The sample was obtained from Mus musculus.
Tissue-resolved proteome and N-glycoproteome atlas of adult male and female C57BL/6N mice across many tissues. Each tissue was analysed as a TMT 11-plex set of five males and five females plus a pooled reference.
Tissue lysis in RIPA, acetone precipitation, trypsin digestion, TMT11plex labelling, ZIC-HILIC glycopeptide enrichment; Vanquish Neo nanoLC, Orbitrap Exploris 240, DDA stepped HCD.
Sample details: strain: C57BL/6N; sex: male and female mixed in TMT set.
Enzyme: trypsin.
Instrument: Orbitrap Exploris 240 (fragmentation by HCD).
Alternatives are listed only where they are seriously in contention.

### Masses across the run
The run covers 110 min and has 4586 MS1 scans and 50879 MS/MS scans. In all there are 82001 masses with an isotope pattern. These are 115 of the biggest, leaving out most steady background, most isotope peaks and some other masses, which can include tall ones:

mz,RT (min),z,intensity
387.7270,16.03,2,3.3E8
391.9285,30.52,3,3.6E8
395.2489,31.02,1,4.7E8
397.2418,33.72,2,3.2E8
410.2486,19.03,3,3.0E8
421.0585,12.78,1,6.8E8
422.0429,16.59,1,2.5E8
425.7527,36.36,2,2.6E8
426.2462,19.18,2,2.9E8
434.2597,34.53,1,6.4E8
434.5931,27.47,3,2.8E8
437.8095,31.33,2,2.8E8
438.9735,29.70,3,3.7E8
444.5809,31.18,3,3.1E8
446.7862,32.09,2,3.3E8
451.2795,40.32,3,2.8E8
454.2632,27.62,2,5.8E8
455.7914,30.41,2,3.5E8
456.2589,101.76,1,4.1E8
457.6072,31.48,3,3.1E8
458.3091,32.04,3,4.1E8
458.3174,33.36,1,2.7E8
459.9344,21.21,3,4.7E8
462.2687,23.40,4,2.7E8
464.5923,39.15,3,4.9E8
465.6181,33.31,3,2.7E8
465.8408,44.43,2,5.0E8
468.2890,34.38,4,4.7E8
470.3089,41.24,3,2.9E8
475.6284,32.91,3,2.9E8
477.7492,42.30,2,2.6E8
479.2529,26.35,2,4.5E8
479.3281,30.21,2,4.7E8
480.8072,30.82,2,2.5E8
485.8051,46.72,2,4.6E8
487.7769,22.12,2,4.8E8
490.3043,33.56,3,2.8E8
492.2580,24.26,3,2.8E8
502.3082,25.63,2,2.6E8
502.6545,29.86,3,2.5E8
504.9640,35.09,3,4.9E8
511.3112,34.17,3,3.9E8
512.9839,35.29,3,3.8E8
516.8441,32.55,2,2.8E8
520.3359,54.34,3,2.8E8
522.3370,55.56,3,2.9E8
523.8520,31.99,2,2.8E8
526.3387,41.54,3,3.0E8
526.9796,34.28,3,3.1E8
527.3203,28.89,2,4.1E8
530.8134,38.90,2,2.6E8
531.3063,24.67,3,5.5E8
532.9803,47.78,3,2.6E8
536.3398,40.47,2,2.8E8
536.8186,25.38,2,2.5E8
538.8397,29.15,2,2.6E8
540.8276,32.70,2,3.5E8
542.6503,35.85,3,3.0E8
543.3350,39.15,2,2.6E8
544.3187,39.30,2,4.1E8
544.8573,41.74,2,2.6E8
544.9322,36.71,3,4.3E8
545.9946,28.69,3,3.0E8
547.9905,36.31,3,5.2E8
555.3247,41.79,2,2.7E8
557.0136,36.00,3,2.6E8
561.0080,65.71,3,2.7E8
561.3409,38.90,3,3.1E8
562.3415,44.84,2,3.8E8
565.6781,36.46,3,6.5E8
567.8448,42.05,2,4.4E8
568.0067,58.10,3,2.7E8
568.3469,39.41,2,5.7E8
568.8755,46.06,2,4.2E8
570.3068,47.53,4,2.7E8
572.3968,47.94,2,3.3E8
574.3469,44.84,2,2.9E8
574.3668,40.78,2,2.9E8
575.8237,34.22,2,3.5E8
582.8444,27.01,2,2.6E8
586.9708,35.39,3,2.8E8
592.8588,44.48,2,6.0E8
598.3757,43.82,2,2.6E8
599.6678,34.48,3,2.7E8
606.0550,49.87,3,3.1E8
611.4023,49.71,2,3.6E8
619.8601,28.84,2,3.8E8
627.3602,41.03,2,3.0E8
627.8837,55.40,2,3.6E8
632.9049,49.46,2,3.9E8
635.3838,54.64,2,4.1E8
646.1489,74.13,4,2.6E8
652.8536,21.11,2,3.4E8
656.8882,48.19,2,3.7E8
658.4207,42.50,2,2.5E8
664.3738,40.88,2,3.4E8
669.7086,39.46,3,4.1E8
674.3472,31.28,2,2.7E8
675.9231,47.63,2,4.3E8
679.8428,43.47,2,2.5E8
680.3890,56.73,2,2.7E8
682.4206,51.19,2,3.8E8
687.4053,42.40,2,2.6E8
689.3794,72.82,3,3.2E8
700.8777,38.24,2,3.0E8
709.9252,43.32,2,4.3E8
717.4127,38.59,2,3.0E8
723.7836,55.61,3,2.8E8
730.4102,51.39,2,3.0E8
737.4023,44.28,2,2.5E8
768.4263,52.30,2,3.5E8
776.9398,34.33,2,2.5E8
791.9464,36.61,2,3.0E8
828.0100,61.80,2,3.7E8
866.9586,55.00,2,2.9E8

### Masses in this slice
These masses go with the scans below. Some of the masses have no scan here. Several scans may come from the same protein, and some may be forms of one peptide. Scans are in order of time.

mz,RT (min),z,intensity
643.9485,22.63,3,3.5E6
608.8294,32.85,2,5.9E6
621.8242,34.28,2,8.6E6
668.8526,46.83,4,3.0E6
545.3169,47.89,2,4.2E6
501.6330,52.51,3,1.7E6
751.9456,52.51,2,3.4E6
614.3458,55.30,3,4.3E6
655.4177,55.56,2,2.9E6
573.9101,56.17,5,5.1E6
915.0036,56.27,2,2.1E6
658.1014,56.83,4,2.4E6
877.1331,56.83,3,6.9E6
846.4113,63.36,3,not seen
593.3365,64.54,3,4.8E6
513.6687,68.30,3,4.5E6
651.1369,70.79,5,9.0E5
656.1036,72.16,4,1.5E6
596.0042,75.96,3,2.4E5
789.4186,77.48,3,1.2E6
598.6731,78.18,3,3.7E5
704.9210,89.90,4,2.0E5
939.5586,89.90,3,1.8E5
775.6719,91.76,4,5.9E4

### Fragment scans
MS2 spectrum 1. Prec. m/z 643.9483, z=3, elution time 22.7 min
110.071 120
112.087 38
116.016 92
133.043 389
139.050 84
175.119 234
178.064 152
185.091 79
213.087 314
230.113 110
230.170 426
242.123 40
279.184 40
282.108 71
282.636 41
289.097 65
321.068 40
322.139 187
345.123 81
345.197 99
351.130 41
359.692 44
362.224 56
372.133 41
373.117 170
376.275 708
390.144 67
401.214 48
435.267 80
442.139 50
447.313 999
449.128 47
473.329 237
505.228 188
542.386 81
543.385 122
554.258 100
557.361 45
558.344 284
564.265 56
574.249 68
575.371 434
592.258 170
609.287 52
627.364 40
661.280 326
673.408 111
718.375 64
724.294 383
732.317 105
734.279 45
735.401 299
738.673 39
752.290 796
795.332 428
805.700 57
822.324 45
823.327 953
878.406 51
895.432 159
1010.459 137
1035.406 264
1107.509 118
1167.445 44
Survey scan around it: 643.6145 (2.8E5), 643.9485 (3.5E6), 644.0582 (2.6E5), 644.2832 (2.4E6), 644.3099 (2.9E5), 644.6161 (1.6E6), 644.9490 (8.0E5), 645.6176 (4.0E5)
First choice: [+229.1629]-DC[+57.0215]SC[+57.0215]APDC[+57.0215]C[+57.0215]QAK[+229.1629] (99%)
From: Alanine--glyoxylate aminotransferase 2, mitochondrial (Agxt2, Q3UEG6)
Fragment annotation:
mz,ion
376.275,y1
447.313,y2
575.371,y3
735.401,y4
895.432,y5
1010.459,y6
1107.509,y7
554.258,y7++
345.197,b1
505.228,b2
592.258,b3
752.290,b4
823.327,b5
1035.406,b7
557.361,y3-H2O
558.344,y3-NH3
718.375,y4-NH3
359.692,y4-NH3++
878.406,y5-NH3
661.280,y9-NH3++
574.249,b3-H2O
734.279,b4-H2O
564.265,a3
724.294,a4
795.332,a5
185.091,int PD-CO
213.087,int PD
289.097,int C[+57.0215]Q
321.068,int C[+57.0215]C[+57.0215]
373.117,int PDC[+57.0215]
449.128,int C[+57.0215]C[+57.0215]Q
133.043,imm C(cam)
230.170,tag ion

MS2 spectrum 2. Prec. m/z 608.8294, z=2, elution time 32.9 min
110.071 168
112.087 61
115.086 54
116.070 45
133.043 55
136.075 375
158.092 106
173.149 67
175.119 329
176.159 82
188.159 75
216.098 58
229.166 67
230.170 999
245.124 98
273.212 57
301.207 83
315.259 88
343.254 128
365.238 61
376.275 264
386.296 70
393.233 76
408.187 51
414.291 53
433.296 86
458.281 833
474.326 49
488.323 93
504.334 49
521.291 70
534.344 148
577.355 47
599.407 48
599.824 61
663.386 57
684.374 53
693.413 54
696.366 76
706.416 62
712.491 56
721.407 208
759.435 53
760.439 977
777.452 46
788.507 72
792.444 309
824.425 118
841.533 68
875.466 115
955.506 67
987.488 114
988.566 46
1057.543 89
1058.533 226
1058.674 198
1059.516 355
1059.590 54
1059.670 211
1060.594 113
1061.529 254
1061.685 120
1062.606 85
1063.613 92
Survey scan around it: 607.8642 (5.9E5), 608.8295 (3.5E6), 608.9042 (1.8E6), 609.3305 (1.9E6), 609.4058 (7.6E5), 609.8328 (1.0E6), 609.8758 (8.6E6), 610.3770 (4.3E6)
First choice: [+229.1629]-YQSLAYSR (99%)
From: Alanine--glyoxylate aminotransferase 2, mitochondrial (Agxt2, Q3UEG6)
Fragment annotation:
mz,ion
175.119,y1
696.366,y6
824.425,y7
393.233,b1
521.291,b2
721.407,b4
792.444,b5
955.506,b6
158.092,y1-NH3
245.124,y2-NH3
408.187,y3-NH3
365.238,a1
693.413,a4
599.824,precursor-H2O++
112.087,imm R-NH3
136.075,imm Y
230.170,tag ion
Apparently also in the isolation window: [+229.1629]-LDPETGK[+229.1629] (2+), giving y1 376.275, y2 433.296, b2 458.281, y3 534.344, y4 663.386, b4 684.374, y5 760.439, y6 875.466

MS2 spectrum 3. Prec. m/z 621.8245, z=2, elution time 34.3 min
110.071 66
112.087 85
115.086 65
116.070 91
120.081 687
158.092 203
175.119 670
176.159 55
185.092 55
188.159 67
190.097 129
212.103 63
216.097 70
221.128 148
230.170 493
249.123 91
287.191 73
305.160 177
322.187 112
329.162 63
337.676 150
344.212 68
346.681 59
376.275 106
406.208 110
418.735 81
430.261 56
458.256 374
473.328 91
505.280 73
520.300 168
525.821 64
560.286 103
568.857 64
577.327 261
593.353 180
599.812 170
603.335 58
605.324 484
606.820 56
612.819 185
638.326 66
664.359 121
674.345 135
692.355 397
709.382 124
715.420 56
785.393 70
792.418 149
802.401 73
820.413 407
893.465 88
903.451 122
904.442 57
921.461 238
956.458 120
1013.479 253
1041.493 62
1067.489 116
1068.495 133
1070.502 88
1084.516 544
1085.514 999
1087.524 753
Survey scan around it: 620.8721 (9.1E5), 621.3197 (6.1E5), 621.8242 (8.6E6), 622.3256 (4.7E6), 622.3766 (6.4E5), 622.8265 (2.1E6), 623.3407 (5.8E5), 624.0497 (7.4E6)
First choice: [+229.1629]-GGNFSQTFR (99%)
From: Alanine--glyoxylate aminotransferase 2, mitochondrial (Agxt2, Q3UEG6)
Fragment annotation:
mz,ion
175.119,y1
322.187,y2
638.326,y5
785.393,y6
956.458,y8
287.191,b1
344.212,b2
458.256,b3
605.324,b4
692.355,b5
820.413,b6
921.461,b7
158.092,y1-NH3
305.160,y2-NH3
406.208,y3-NH3
674.345,b5-H2O
802.401,b6-H2O
903.451,b7-H2O
904.442,b7-NH3
430.261,a3
577.327,a4
664.359,a5
792.418,a6
893.465,a7
612.819,precursor-H2O++
216.097,int SQ
221.128,int TF-CO
249.123,int TF
112.087,imm R-NH3
120.081,imm F
230.170,tag ion

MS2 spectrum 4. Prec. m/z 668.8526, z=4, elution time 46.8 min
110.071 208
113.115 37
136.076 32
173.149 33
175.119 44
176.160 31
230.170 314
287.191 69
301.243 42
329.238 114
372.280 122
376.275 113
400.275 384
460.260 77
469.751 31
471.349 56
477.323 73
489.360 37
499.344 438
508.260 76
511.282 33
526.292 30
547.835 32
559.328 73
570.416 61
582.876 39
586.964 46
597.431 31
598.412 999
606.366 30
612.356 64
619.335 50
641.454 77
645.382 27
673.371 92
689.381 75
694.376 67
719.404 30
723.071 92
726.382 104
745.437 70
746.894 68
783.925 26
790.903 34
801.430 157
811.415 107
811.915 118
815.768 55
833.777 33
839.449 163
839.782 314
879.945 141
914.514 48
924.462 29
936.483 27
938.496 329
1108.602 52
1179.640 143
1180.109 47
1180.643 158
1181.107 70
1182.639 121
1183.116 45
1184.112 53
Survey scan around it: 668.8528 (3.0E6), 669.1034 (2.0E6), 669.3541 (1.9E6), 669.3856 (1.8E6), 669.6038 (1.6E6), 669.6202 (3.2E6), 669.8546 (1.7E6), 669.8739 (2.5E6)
First choice: [+229.1629]-TEVNQIHEDC[+57.0215]K[+229.1629]DMGLLVGR (99%)
From: Alanine--glyoxylate aminotransferase 2, mitochondrial (Agxt2, Q3UEG6)
Fragment annotation:
mz,ion
175.119,y1
745.437,y7
689.381,y10++
746.894,y11++
811.415,y12++
879.945,y13++
586.964,y13+++
936.483,y14++
460.260,b2
559.328,b3
673.371,b4
801.430,b5
914.514,b6
526.292,b7++
110.071,imm H
230.170,tag ion
811.915,y12++ isotope

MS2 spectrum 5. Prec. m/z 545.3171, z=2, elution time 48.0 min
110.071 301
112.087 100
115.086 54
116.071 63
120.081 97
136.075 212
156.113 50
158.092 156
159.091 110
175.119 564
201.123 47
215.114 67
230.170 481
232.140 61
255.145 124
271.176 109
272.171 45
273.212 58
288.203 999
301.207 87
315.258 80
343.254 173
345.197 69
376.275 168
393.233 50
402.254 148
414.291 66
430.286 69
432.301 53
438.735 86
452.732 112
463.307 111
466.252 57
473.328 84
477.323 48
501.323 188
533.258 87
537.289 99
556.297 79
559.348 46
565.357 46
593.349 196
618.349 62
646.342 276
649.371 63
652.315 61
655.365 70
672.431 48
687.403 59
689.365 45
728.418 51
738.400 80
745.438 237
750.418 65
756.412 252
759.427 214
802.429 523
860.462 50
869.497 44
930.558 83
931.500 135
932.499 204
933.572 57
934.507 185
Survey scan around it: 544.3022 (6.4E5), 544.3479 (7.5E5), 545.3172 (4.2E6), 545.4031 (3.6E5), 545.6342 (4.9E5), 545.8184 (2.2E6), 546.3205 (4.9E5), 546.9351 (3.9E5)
First choice: [+229.1629]-DMGLLVGR (95%)
From: Alanine--glyoxylate aminotransferase 2, mitochondrial (Agxt2, Q3UEG6)
Fragment annotation:
mz,ion
175.119,y1
232.140,y2
745.438,y7
345.197,b1
533.258,b3
646.342,b4
759.427,b5
158.092,y1-NH3
215.114,y2-NH3
728.418,y7-NH3
618.349,a4
112.087,imm R-NH3
230.170,tag ion

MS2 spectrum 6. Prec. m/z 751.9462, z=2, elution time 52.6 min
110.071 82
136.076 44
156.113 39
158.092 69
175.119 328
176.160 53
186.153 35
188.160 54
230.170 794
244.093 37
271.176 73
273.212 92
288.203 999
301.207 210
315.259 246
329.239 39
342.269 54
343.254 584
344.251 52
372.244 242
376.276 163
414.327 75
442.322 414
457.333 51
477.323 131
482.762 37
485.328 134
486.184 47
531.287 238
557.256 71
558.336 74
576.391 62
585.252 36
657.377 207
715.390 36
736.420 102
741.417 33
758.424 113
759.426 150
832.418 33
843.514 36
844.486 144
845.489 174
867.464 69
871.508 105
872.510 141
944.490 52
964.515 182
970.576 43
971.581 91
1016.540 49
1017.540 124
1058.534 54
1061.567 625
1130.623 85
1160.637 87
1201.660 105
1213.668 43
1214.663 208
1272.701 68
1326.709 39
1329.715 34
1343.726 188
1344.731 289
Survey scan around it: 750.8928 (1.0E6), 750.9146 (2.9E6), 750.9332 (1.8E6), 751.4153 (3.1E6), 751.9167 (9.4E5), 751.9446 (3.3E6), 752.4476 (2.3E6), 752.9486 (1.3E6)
First choice: [+229.1629]-IVPPMC[+57.0215]VTK[+229.1629] (99%)
From: Alanine--glyoxylate aminotransferase 2, mitochondrial (Agxt2, Q3UEG6)
Fragment annotation:
mz,ion
376.276,y1
477.323,y2
576.391,y3
736.420,y4
867.464,y5
964.515,y6
482.762,y6++
1061.567,y7
531.287,y7++
1160.637,y8
343.254,b1
442.322,b2
315.259,a1
414.327,a2
486.184,int PPMC[+57.0215]
585.252,int PPMC[+57.0215]V
230.170,tag ion
Apparently also in the isolation window: [+229.1629]-AAIGDTLVQDIR (2+), giving y1 175.119, y2 288.203, b2 372.244, b3 485.328, b5 657.377, b6 758.424, y7 844.486, b7 871.508, b8 970.576, y9 1016.540, b10 1213.668

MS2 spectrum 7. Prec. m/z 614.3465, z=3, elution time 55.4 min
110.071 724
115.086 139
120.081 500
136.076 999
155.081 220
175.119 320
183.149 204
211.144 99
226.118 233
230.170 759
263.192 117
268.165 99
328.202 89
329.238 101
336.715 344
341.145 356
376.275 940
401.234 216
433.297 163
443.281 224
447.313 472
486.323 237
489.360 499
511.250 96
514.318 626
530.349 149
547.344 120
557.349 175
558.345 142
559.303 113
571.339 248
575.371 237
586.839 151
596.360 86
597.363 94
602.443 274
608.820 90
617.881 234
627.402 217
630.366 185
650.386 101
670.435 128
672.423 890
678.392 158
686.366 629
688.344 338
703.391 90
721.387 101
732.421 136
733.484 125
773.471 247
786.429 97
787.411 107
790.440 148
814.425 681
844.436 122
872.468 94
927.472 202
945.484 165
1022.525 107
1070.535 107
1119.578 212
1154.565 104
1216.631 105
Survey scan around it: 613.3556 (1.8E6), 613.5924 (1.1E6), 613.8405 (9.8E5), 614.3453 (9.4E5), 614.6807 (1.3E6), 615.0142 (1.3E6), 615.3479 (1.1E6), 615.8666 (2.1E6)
First choice: [+229.1629]-NSQEVGTYMLLK[+229.1629] (99%)
From: Alanine--glyoxylate aminotransferase 2, mitochondrial (Agxt2, Q3UEG6)
Fragment annotation:
mz,ion
376.275,y1
489.360,y2
602.443,y3
733.484,y4
559.303,b3
688.344,b4
787.411,b5
844.436,b6
945.484,b7
927.472,b7-H2O
136.076,imm Y
230.170,tag ion

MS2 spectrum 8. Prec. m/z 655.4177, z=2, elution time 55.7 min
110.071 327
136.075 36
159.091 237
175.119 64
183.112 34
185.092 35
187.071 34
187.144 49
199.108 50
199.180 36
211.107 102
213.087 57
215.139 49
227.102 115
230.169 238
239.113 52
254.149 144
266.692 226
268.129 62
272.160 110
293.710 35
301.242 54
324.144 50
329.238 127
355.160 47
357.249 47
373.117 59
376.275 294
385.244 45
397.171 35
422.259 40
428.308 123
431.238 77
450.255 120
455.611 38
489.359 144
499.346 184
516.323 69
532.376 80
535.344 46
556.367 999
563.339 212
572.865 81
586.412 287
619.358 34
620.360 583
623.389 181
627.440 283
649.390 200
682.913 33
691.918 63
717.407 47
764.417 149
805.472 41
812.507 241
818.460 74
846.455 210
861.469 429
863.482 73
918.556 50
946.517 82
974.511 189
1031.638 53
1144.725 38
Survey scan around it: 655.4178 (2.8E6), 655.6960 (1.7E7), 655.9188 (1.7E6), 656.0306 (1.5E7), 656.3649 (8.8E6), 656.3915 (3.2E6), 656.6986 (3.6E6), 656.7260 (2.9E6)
First choice: LSALLPEPLK[+229.1629] (99%)
From: Alanine--glyoxylate aminotransferase 2, mitochondrial (Agxt2, Q3UEG6)
Fragment annotation:
mz,ion
376.275,y1
489.359,y2
586.412,y3
812.507,y5
272.160,b3
385.244,b4
183.112,b2-H2O
254.149,b3-H2O
357.249,a4
230.169,tag ion

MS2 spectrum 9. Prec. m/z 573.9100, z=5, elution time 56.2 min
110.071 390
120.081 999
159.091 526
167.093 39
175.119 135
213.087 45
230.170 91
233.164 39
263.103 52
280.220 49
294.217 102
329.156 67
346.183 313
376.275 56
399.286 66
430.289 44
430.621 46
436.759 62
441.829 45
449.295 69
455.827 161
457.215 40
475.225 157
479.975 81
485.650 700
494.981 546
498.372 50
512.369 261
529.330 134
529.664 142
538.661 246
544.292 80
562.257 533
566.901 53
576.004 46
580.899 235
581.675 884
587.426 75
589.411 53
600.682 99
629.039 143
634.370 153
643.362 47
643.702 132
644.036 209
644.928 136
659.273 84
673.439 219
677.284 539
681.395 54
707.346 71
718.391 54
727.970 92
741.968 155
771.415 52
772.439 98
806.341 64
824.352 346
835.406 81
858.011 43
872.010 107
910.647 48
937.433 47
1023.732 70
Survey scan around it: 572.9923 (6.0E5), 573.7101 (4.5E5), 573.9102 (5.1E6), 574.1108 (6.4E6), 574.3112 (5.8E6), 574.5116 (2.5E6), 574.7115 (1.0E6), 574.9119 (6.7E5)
First choice: [+229.1629]-K[+229.1629]PLLLHQGHMEWLFDSEGNR (99%)
From: Alanine--glyoxylate aminotransferase 2, mitochondrial (Agxt2, Q3UEG6)
Fragment annotation:
mz,ion
175.119,y1
346.183,y3
475.225,y4
562.257,y5
677.284,y6
824.352,y7
937.433,y8
587.426,b1
294.217,b1++
399.286,b3++
910.647,b4
455.827,b4++
1023.732,b5
512.369,b5++
580.899,b6++
644.928,b7++
430.289,b7+++
673.439,b8++
449.295,b8+++
741.968,b9++
494.981,b9+++
538.661,b10+++
872.010,b11++
581.675,b11+++
643.702,b12+++
681.395,b13+++
329.156,y3-NH3
457.215,y4-H2O
659.273,y6-H2O
806.341,y7-H2O
263.103,int FD
110.071,imm H
120.081,imm F
159.091,imm W
230.170,tag ion
430.621,b7+++ isotope
644.036,b12+++ isotope

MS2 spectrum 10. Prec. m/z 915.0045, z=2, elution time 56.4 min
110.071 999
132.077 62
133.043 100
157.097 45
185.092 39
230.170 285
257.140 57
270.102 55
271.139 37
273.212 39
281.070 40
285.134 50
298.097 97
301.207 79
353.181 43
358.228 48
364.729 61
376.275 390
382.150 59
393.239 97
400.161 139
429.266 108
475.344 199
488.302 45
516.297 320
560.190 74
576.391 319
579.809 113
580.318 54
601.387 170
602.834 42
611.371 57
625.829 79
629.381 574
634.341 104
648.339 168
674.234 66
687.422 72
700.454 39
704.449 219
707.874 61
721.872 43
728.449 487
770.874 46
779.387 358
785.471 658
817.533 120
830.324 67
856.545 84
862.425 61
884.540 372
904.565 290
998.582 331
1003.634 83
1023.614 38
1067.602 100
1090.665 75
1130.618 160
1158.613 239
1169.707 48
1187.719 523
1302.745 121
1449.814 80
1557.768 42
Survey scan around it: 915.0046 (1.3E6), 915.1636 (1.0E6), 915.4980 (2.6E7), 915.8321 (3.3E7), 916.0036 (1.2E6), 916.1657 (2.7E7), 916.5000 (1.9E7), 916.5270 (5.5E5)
First choice: unknown
Seems to contain ions of: [+229.1629]-AGASIVGVNC[+57.0215]HFDPSVSLQTVK[+229.1629] (3+), giving b2 358.228, y1 376.275, b3 429.266, y2 475.344, b4 516.297, y3 576.391, b5 629.381, y4 704.449, b6 728.449, b7 785.471, y5 817.533, b8 884.540, y6 904.565, b9 998.582, y7 1003.634, y8 1090.665, b10 1158.613, y9 1187.719, y10 1302.745, y11 1449.814, b13 1557.768

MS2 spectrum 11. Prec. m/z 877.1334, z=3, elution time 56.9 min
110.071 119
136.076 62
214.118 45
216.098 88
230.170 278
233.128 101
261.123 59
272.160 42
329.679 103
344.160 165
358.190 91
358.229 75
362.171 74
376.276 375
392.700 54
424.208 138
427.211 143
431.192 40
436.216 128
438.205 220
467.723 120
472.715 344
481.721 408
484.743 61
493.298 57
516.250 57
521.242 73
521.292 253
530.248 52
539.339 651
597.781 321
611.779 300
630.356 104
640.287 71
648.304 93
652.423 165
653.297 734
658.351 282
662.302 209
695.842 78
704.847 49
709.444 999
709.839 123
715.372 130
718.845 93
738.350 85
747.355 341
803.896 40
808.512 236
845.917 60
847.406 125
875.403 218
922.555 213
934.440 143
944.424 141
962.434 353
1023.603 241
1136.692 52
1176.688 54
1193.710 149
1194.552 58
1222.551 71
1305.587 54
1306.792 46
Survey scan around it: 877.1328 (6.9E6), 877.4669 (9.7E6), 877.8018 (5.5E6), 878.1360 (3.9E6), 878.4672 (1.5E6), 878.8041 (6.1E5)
First choice: [+229.1629]-GAYHGC[+57.0215]SPYTLGLTNVGIYK[+229.1629] (99%)
From: Alanine--glyoxylate aminotransferase 2, mitochondrial (Agxt2, Q3UEG6)
Fragment annotation:
mz,ion
376.276,y1
539.339,y2
652.423,y3
709.444,y4
808.512,y5
922.555,y6
1023.603,y7
1136.692,y8
1193.710,y9
1306.792,y10
358.229,b2
521.292,b3
658.351,b4
329.679,b4++
715.372,b5
358.190,b5++
875.403,b6
438.205,b6++
962.434,b7
481.721,b7++
530.248,b8++
1222.551,b9
611.779,b9++
662.302,b10++
718.845,b11++
747.355,b12++
803.896,b13++
1176.688,y9-NH3
944.424,b7-H2O
472.715,b7-H2O++
521.242,b8-H2O++
1305.587,b10-H2O
653.297,b10-H2O++
709.839,b11-H2O++
738.350,b12-H2O++
493.298,a3
630.356,a4
847.406,a6
934.440,a7
1194.552,a9
214.118,int NV
216.098,int TN
233.128,int PY-CO
261.123,int PY
272.160,int TLG
344.160,int PYT-H2O
362.171,int PYT
110.071,imm H
136.076,imm Y
230.170,tag ion

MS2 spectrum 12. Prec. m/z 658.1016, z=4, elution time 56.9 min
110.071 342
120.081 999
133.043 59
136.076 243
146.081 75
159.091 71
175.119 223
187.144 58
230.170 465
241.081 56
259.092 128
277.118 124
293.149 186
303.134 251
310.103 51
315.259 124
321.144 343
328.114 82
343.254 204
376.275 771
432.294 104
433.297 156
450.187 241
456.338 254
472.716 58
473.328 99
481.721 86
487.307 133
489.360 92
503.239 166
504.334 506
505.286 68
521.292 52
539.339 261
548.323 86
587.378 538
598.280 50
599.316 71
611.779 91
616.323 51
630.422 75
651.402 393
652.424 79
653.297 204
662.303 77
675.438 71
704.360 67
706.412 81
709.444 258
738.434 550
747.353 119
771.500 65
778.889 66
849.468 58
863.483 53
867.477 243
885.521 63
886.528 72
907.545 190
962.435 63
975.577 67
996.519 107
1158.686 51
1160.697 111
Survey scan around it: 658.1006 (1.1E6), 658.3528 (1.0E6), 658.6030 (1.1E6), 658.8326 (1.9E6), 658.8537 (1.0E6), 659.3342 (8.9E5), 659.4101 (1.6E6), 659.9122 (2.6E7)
The same neutral mass as scan 11, at another charge and at about the same time. The peaks in common include that scan's b7++, b9++, b10++, b12++, y1, y2, y3 and y4.
First choice: [+229.1629]-GAYHGC[+57.0215]SPYTLGLTNVGIYK[+229.1629] (90%)
From: Alanine--glyoxylate aminotransferase 2, mitochondrial (Agxt2, Q3UEG6)
Fragment annotation:
mz,ion
376.275,y1
539.339,y2
652.424,y3
709.444,y4
521.292,b3
962.435,b7
481.721,b7++
611.779,b9++
662.303,b10++
747.353,b12++
472.716,b7-H2O++
653.297,b10-H2O++
110.071,imm H
133.043,imm C(cam)
136.076,imm Y
230.170,tag ion

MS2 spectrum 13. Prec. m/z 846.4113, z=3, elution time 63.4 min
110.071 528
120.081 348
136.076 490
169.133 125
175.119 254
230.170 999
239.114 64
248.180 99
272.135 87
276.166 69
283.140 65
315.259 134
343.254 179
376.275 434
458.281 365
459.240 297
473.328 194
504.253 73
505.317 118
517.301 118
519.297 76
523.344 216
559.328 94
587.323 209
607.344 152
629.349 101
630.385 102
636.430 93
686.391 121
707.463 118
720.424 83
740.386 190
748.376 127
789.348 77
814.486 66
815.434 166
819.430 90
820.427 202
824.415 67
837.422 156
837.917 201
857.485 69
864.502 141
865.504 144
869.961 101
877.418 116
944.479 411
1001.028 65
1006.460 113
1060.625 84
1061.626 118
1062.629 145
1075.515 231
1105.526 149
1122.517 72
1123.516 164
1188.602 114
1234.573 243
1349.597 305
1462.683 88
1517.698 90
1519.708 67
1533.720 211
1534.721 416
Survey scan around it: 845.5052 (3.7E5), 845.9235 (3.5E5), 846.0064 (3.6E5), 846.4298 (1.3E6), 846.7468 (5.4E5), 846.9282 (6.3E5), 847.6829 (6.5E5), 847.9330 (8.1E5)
First choice: THSYGTAAMGC[+57.0215]VYMGTAAALFK[+229.1629] (80%)
From: NADH dehydrogenase [ubiquinone] 1 alpha subcomplex subunit 11 (Ndufa11, Q9D8B4), if the peptide is right
Fragment annotation:
mz,ion
376.275,y1
523.344,y2
636.430,y3
707.463,y4
239.114,b2
789.348,b8
110.071,imm H
120.081,imm F
136.076,imm Y
230.170,tag ion

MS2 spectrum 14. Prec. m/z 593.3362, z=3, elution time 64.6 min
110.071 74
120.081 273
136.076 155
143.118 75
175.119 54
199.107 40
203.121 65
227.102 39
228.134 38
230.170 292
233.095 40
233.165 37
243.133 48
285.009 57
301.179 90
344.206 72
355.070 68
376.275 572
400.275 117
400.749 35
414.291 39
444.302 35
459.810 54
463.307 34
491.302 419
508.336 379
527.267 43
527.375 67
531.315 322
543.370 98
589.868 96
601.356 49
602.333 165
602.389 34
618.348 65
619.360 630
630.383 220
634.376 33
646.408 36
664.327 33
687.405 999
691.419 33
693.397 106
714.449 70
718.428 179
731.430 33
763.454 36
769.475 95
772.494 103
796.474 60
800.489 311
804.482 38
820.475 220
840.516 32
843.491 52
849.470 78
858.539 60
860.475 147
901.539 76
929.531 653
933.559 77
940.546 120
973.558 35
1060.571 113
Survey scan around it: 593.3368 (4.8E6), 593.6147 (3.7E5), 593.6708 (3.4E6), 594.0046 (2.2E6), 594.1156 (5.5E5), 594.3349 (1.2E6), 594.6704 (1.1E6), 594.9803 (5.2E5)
First choice: [+229.1629]-GLMVGIEMVQDK[+229.1629] (99%)
From: Alanine--glyoxylate aminotransferase 2, mitochondrial (Agxt2, Q3UEG6)
Fragment annotation:
mz,ion
376.275,y1
491.302,y2
619.360,y3
718.428,y4
849.470,y5
400.275,b2
531.315,b3
630.383,b4
687.405,b5
800.489,b6
929.531,b7
1060.571,b8
602.333,y3-NH3
301.179,y3-H2O++
602.389,a4
772.494,a6
901.539,a7
228.134,int VQ
243.133,int IE
230.170,tag ion

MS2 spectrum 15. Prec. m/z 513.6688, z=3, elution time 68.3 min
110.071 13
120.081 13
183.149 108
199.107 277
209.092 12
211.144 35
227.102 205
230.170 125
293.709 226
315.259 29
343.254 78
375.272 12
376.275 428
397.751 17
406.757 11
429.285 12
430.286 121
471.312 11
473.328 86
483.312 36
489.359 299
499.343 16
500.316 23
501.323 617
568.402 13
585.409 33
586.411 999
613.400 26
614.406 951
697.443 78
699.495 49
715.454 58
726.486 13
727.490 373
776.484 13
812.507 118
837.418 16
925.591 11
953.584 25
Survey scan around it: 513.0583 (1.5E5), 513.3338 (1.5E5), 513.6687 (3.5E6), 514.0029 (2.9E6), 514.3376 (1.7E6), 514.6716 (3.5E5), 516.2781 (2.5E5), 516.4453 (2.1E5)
Against scan 8, this peptide measures about 229.16 Da heavier. The peaks in common include scan 8's y1, y2, y3 and y5. Moved by the same mass: that scan's b3 to 501.323, b4 to 614.406.
First choice: [+229.1629]-LSALLPEPLK[+229.1629] (99%)
From: Alanine--glyoxylate aminotransferase 2, mitochondrial (Agxt2, Q3UEG6)
Fragment annotation:
mz,ion
376.275,y1
489.359,y2
586.411,y3
293.709,y3++
715.454,y4
812.507,y5
406.757,y5++
925.591,y6
343.254,b1
430.286,b2
501.323,b3
614.406,b4
727.490,b5
953.584,b7
568.402,y3-H2O
697.443,y4-H2O
397.751,y5-H2O++
483.312,b3-H2O
315.259,a1
473.328,a3
699.495,a5
183.149,int LP-CO
199.107,int PE-CO
209.092,int PE-H2O
211.144,int LP
227.102,int PE
230.170,tag ion

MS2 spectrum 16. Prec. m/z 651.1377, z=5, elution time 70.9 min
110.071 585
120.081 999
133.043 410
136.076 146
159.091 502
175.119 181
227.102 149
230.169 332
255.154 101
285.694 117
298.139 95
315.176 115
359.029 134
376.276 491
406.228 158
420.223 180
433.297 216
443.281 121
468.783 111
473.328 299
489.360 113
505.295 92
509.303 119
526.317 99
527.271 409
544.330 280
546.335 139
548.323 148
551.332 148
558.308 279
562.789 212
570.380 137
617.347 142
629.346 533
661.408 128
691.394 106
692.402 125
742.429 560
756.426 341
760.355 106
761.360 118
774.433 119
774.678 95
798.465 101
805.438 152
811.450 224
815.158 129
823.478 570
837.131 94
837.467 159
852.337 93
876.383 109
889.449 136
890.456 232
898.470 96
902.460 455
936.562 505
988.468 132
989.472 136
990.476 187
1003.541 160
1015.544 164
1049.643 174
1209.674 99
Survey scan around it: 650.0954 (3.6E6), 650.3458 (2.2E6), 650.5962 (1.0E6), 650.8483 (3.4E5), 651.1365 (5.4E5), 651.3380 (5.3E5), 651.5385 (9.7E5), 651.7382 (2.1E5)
First choice: [+229.1629]-AHAMAQVDAWQQLQTFFHNHLDGK[+229.1629] (90%)
From: Acyl-coenzyme A thioesterase 3 (Acot3, Q9QYR7)
Fragment annotation:
mz,ion
376.276,y1
433.297,y2
548.323,y3
661.408,y4
798.465,y5
509.303,b3
255.154,b3++
420.223,b6++
527.271,b8++
562.789,b9++
898.470,y13-H2O++
110.071,imm H
120.081,imm F
159.091,imm W
230.169,tag ion
Apparently also in the isolation window: [+229.1629]-AAATFNPELITHILDGSPENTR (4+), giving y1 175.119, b3 443.281, b4 544.330, b5 691.394, y7 760.355, b6 805.438, y9 988.468

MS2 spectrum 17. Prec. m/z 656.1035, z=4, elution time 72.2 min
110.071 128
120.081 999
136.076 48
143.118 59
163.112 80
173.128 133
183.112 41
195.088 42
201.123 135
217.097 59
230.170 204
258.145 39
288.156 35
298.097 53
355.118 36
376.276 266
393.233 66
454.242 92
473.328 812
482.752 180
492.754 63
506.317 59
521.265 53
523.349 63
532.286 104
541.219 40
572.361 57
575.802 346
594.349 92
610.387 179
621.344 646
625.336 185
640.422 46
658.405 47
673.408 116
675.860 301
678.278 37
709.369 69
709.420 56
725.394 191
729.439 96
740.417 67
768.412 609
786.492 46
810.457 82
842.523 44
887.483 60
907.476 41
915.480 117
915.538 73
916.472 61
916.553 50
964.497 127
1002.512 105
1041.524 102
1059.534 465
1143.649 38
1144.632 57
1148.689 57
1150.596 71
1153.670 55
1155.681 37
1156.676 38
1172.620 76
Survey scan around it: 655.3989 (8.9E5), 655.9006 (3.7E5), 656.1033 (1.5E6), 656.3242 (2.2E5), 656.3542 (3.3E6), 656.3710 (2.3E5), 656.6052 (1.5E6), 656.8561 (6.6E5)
First choice: [+229.1629]-YLDFFSGIVTVSVGHC[+57.0215]HPK[+229.1629] (99%)
From: Alanine--glyoxylate aminotransferase 2, mitochondrial (Agxt2, Q3UEG6)
Fragment annotation:
mz,ion
376.276,y1
473.328,y2
610.387,y3
907.476,y5
454.242,y5++
964.497,y6
482.752,y6++
532.286,y7++
1150.596,y8
575.802,y8++
625.336,y9++
675.860,y10++
725.394,y11++
393.233,b1
506.317,b2
621.344,b3
768.412,b4
915.480,b5
1002.512,b6
1059.534,b7
1172.620,b8
1041.524,b7-H2O
740.417,a4
887.483,a5
173.128,int VT-CO
183.112,int VT-H2O
195.088,int GH
201.123,int VT
258.145,int SGI
288.156,int TVS
298.097,int HC[+57.0215]
355.118,int GHC[+57.0215]
110.071,imm H
120.081,imm F
136.076,imm Y
230.170,tag ion

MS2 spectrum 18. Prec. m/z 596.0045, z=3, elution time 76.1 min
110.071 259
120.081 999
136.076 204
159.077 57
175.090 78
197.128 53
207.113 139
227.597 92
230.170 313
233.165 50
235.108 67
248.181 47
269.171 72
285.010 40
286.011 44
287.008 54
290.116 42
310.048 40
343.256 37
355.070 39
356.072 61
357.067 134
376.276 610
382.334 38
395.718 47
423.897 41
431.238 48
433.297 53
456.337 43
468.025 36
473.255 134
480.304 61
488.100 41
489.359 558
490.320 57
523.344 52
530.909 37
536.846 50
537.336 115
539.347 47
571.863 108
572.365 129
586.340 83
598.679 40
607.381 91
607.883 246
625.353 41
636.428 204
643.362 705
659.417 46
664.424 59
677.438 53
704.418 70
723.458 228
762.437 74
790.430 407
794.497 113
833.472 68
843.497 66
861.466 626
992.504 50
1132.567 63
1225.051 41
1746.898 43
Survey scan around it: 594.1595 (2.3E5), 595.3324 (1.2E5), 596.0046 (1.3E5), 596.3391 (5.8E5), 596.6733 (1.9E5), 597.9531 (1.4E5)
First choice: [+229.1629]-GGELGFAMASFLK[+229.1629] (99%)
From: Acyl-coenzyme A thioesterase 3 (Acot3, Q9QYR7)
Fragment annotation:
mz,ion
376.276,y1
489.359,y2
636.428,y3
723.458,y4
794.497,y5
473.255,b3
586.340,b4
643.362,b5
790.430,b6
861.466,b7
992.504,b8
625.353,b5-H2O
1132.567,b10-H2O
762.437,a6
833.472,a7
159.077,int AS
207.113,int SF-CO
235.108,int SF
290.116,int MAS
120.081,imm F
230.170,tag ion

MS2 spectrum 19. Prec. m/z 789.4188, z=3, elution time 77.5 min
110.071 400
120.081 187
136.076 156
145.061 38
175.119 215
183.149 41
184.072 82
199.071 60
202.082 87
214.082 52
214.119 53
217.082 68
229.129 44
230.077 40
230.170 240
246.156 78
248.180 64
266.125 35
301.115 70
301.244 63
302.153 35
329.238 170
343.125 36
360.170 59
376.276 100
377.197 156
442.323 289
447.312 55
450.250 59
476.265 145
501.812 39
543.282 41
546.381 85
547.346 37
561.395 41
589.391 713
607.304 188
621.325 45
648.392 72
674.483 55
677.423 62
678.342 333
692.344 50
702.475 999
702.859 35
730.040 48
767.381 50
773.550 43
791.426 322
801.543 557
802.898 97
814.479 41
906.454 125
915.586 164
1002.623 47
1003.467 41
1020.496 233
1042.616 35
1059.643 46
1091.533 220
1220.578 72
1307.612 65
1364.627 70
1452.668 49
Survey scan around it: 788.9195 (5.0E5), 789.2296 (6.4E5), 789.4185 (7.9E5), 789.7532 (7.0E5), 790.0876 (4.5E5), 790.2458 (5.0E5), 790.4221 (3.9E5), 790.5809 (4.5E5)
First choice: [+229.1629]-VIFLVNSGSEANDLAMVMAR (99%)
From: Alanine--glyoxylate aminotransferase 2, mitochondrial (Agxt2, Q3UEG6)
Fragment annotation:
mz,ion
175.119,y1
246.156,y2
377.197,y3
476.265,y4
607.304,y5
678.342,y6
791.426,y7
906.454,y8
1020.496,y9
1091.533,y10
1220.578,y11
1307.612,y12
1364.627,y13
329.238,b1
442.323,b2
589.391,b3
702.475,b4
801.543,b5
915.586,b6
1002.623,b7
1059.643,b8
229.129,y2-NH3
360.170,y3-NH3
1003.467,y9-NH3
1042.616,b8-NH3
301.244,a1
561.395,a3
674.483,a4
773.550,a5
145.061,int SG
184.072,int NS-H2O
199.071,int SE-H2O
202.082,int NS
214.119,int VN
217.082,int SE
230.077,int ND
301.115,int AND
302.153,int AMV
120.081,imm F
230.170,tag ion
Apparently also in the isolation window: [+229.1629]-AFVTHGGANGVYEAIYHGIPMIGIPLFGEQHDNIAHMVAK[+229.1629] (6+), giving y1 376.276, y2 447.312, y3 546.381, b3 547.346, b4 648.392, y4 677.423, y5 814.479

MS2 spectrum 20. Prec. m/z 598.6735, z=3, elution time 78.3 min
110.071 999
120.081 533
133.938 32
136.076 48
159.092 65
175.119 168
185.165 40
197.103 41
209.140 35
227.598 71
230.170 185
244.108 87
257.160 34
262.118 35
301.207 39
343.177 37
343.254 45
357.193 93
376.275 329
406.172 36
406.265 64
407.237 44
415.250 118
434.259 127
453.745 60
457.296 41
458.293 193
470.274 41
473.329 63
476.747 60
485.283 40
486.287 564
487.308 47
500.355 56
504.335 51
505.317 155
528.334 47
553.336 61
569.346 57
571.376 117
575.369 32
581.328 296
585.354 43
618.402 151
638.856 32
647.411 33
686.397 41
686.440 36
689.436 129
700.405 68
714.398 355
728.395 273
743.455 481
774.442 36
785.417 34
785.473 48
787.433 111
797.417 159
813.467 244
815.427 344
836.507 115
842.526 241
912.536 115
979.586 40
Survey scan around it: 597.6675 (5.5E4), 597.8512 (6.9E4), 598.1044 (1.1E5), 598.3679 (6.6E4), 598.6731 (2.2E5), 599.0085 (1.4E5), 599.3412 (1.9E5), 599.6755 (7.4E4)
First choice: [+229.1629]-GFFFSHVGWLLVR (99%)
From: Acyl-CoA desaturase 1 (Scd1, P13516) (or a close relative)
Fragment annotation:
mz,ion
175.119,y1
500.355,y4
686.440,y5
743.455,y6
842.526,y7
979.586,y8
434.259,b2
581.328,b3
728.395,b4
815.427,b5
476.747,b6++
257.160,y2-NH3
797.417,b5-H2O
406.265,a2
553.336,a3
700.405,a4
787.433,a5
244.108,int GW
343.177,int VGW
357.193,int GWL
470.274,int GWLL
110.071,imm H
120.081,imm F
159.092,imm W
230.170,tag ion

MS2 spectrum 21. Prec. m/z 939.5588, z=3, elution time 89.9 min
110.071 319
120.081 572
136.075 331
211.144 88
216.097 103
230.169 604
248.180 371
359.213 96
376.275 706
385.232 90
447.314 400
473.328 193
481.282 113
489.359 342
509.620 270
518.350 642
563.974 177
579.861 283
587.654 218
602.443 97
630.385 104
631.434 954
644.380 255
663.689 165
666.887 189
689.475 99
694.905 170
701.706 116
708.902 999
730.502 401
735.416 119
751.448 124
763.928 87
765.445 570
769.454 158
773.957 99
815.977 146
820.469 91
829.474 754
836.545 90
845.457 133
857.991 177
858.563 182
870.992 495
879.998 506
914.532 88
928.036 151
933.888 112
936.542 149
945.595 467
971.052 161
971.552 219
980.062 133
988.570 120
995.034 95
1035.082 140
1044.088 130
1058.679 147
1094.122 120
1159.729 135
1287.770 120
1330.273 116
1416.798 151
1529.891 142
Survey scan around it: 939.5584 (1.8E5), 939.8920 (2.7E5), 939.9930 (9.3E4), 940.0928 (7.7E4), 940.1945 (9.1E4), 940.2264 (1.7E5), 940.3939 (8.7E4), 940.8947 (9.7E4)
First choice: [+229.1629]-ELTK[+229.1629]VEEEIQTLSQVLAAK[+229.1629] (99%)
From: Tumor protein D52 (Tpd52, Q62393)
Fragment annotation:
mz,ion
376.275,y1
447.314,y2
518.350,y3
631.434,y4
730.502,y5
858.563,y6
945.595,y7
1058.679,y8
1159.729,y9
359.213,b1
579.861,b6++
644.380,b7++
1416.798,b8
708.902,b8++
1529.891,b9
765.445,b9++
829.474,b10++
879.998,b11++
936.542,b12++
980.062,b13++
1044.088,b14++
820.469,b10-H2O++
870.992,b11-H2O++
928.036,b12-NH3++
971.052,b13-H2O++
971.552,b13-NH3++
1035.082,b14-H2O++
933.888,precursor-NH3+++
216.097,int SQ
230.169,tag ion

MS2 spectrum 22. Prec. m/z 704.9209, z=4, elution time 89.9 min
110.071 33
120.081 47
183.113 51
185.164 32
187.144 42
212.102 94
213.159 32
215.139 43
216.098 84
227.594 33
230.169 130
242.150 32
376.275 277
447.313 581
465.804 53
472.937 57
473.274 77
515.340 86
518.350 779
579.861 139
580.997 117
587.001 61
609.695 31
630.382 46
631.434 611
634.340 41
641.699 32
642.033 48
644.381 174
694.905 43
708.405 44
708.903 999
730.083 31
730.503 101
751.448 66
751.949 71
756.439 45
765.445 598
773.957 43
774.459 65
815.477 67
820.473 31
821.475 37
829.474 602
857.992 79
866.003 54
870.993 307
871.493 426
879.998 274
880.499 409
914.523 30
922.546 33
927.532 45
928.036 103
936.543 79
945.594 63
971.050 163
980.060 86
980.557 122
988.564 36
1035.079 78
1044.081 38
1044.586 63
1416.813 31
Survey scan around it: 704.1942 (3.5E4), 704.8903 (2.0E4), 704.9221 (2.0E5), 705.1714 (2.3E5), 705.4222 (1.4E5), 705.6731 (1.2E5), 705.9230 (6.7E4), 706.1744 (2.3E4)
Same neutral mass as scan 21, at another charge and at about the same time. Recurring here: that scan's b13++, b14++, y1, y2, y3, y4, y5 and y7.
First choice: [+229.1629]-ELTK[+229.1629]VEEEIQTLSQVLAAK[+229.1629] (99%)
From: Tumor protein D52 (Tpd52, Q62393)
Fragment annotation:
mz,ion
376.275,y1
447.313,y2
518.350,y3
631.434,y4
730.503,y5
945.594,y7
465.804,b4++
515.340,b5++
579.861,b6++
644.381,b7++
708.903,b8++
765.445,b9++
829.474,b10++
879.998,b11++
936.543,b12++
980.060,b13++
1044.081,b14++
756.439,b9-H2O++
820.473,b10-H2O++
870.993,b11-H2O++
871.493,b11-NH3++
927.532,b12-H2O++
928.036,b12-NH3++
971.050,b13-H2O++
1035.079,b14-H2O++
185.164,int VL-CO
187.144,int LT-CO
213.159,int VL
215.139,int LT
216.098,int SQ
242.150,int IQ
230.169,tag ion
880.499,b11++ isotope
980.557,b13++ isotope
1044.586,b14++ isotope

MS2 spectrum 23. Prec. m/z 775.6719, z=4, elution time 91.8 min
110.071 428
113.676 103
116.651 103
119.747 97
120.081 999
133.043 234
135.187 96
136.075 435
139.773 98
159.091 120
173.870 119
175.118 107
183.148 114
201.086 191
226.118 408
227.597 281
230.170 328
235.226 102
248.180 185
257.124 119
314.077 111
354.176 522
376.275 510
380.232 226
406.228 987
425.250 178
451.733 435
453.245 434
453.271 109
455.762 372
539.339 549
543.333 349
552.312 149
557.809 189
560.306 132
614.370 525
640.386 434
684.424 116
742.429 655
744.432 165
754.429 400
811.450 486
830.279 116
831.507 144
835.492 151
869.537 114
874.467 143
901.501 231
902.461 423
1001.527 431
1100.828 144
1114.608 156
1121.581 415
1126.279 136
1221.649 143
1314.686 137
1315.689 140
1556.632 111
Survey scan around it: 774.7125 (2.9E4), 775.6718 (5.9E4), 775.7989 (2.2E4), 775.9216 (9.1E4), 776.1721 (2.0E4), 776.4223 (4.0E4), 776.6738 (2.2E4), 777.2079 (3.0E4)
First choice: [+229.1629]-EALAQC[+57.0215]VLAEIPQQVVGYFNTYK[+229.1629] (99%)
From: Copine-3 (Cpne3, Q8BT60)
Fragment annotation:
mz,ion
376.275,y1
539.339,y2
640.386,y3
754.429,y4
901.501,y5
1121.581,y7
543.333,b3
614.370,b4
742.429,b5
902.461,b6
1001.527,b7
1114.608,b8
1314.686,b10
874.467,a6
201.086,int AE
226.118,int PQ
257.124,int QQ
354.176,int PQQ
453.245,int PQQV
552.312,int PQQVV
120.081,imm F
133.043,imm C(cam)
136.075,imm Y
230.170,tag ion
1315.689,b10 isotope

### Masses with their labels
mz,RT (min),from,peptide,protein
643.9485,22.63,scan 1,[+229.1629]-DC[+57.0215]SC[+57.0215]APDC[+57.0215]C[+57.0215]QAK[+229.1629],Agxt2
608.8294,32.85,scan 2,[+229.1629]-YQSLAYSR,Agxt2
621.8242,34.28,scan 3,[+229.1629]-GGNFSQTFR,Agxt2
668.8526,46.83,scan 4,[+229.1629]-TEVNQIHEDC[+57.0215]K[+229.1629]DMGLLVGR,Agxt2
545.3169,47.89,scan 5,[+229.1629]-DMGLLVGR,Agxt2
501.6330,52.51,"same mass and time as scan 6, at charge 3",[+229.1629]-IVPPMC[+57.0215]VTK[+229.1629],Agxt2
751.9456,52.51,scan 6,[+229.1629]-IVPPMC[+57.0215]VTK[+229.1629],Agxt2
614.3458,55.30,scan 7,[+229.1629]-NSQEVGTYMLLK[+229.1629],Agxt2
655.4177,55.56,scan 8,LSALLPEPLK[+229.1629],Agxt2
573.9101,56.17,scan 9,[+229.1629]-K[+229.1629]PLLLHQGHMEWLFDSEGNR,Agxt2
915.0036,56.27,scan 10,no label,-
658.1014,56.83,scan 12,[+229.1629]-GAYHGC[+57.0215]SPYTLGLTNVGIYK[+229.1629],Agxt2
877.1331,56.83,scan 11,[+229.1629]-GAYHGC[+57.0215]SPYTLGLTNVGIYK[+229.1629],Agxt2
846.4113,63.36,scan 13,THSYGTAAMGC[+57.0215]VYMGTAAALFK[+229.1629] (uncertain),"Ndufa11, if the peptide is right"
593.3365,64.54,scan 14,[+229.1629]-GLMVGIEMVQDK[+229.1629],Agxt2
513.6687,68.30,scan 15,[+229.1629]-LSALLPEPLK[+229.1629],Agxt2
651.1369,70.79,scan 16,[+229.1629]-AHAMAQVDAWQQLQTFFHNHLDGK[+229.1629],Acot3
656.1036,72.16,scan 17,[+229.1629]-YLDFFSGIVTVSVGHC[+57.0215]HPK[+229.1629],Agxt2
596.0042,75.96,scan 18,[+229.1629]-GGELGFAMASFLK[+229.1629],Acot3
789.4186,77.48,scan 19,[+229.1629]-VIFLVNSGSEANDLAMVMAR,Agxt2
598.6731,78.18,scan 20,[+229.1629]-GFFFSHVGWLLVR,Scd1 (or a close relative)
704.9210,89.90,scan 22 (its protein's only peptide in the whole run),[+229.1629]-ELTK[+229.1629]VEEEIQTLSQVLAAK[+229.1629],Tpd52 (rests on one peptide)
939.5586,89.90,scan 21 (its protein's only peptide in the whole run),[+229.1629]-ELTK[+229.1629]VEEEIQTLSQVLAAK[+229.1629],Tpd52 (rests on one peptide)
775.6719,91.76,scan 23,[+229.1629]-EALAQC[+57.0215]VLAEIPQQVVGYFNTYK[+229.1629],Cpne3

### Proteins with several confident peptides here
- Scans 1, 2, 3, 4, 5, 6, 7, 8, 9, 11, 12, 14, 15, 17 and 19: 13 peptides of Alanine--glyoxylate aminotransferase 2, mitochondrial (Agxt2, Q3UEG6). These scans cover residues 57-64, 83-121, 152-181, 194-213, 250-261, 405-416, 434-445 and 454-490 of its 513 residues.
- Scans 16 and 18: 2 peptides of Acyl-coenzyme A thioesterase 3 (Acot3, Q9QYR7). These scans cover residues 245-257 and 401-424 of its 432 residues.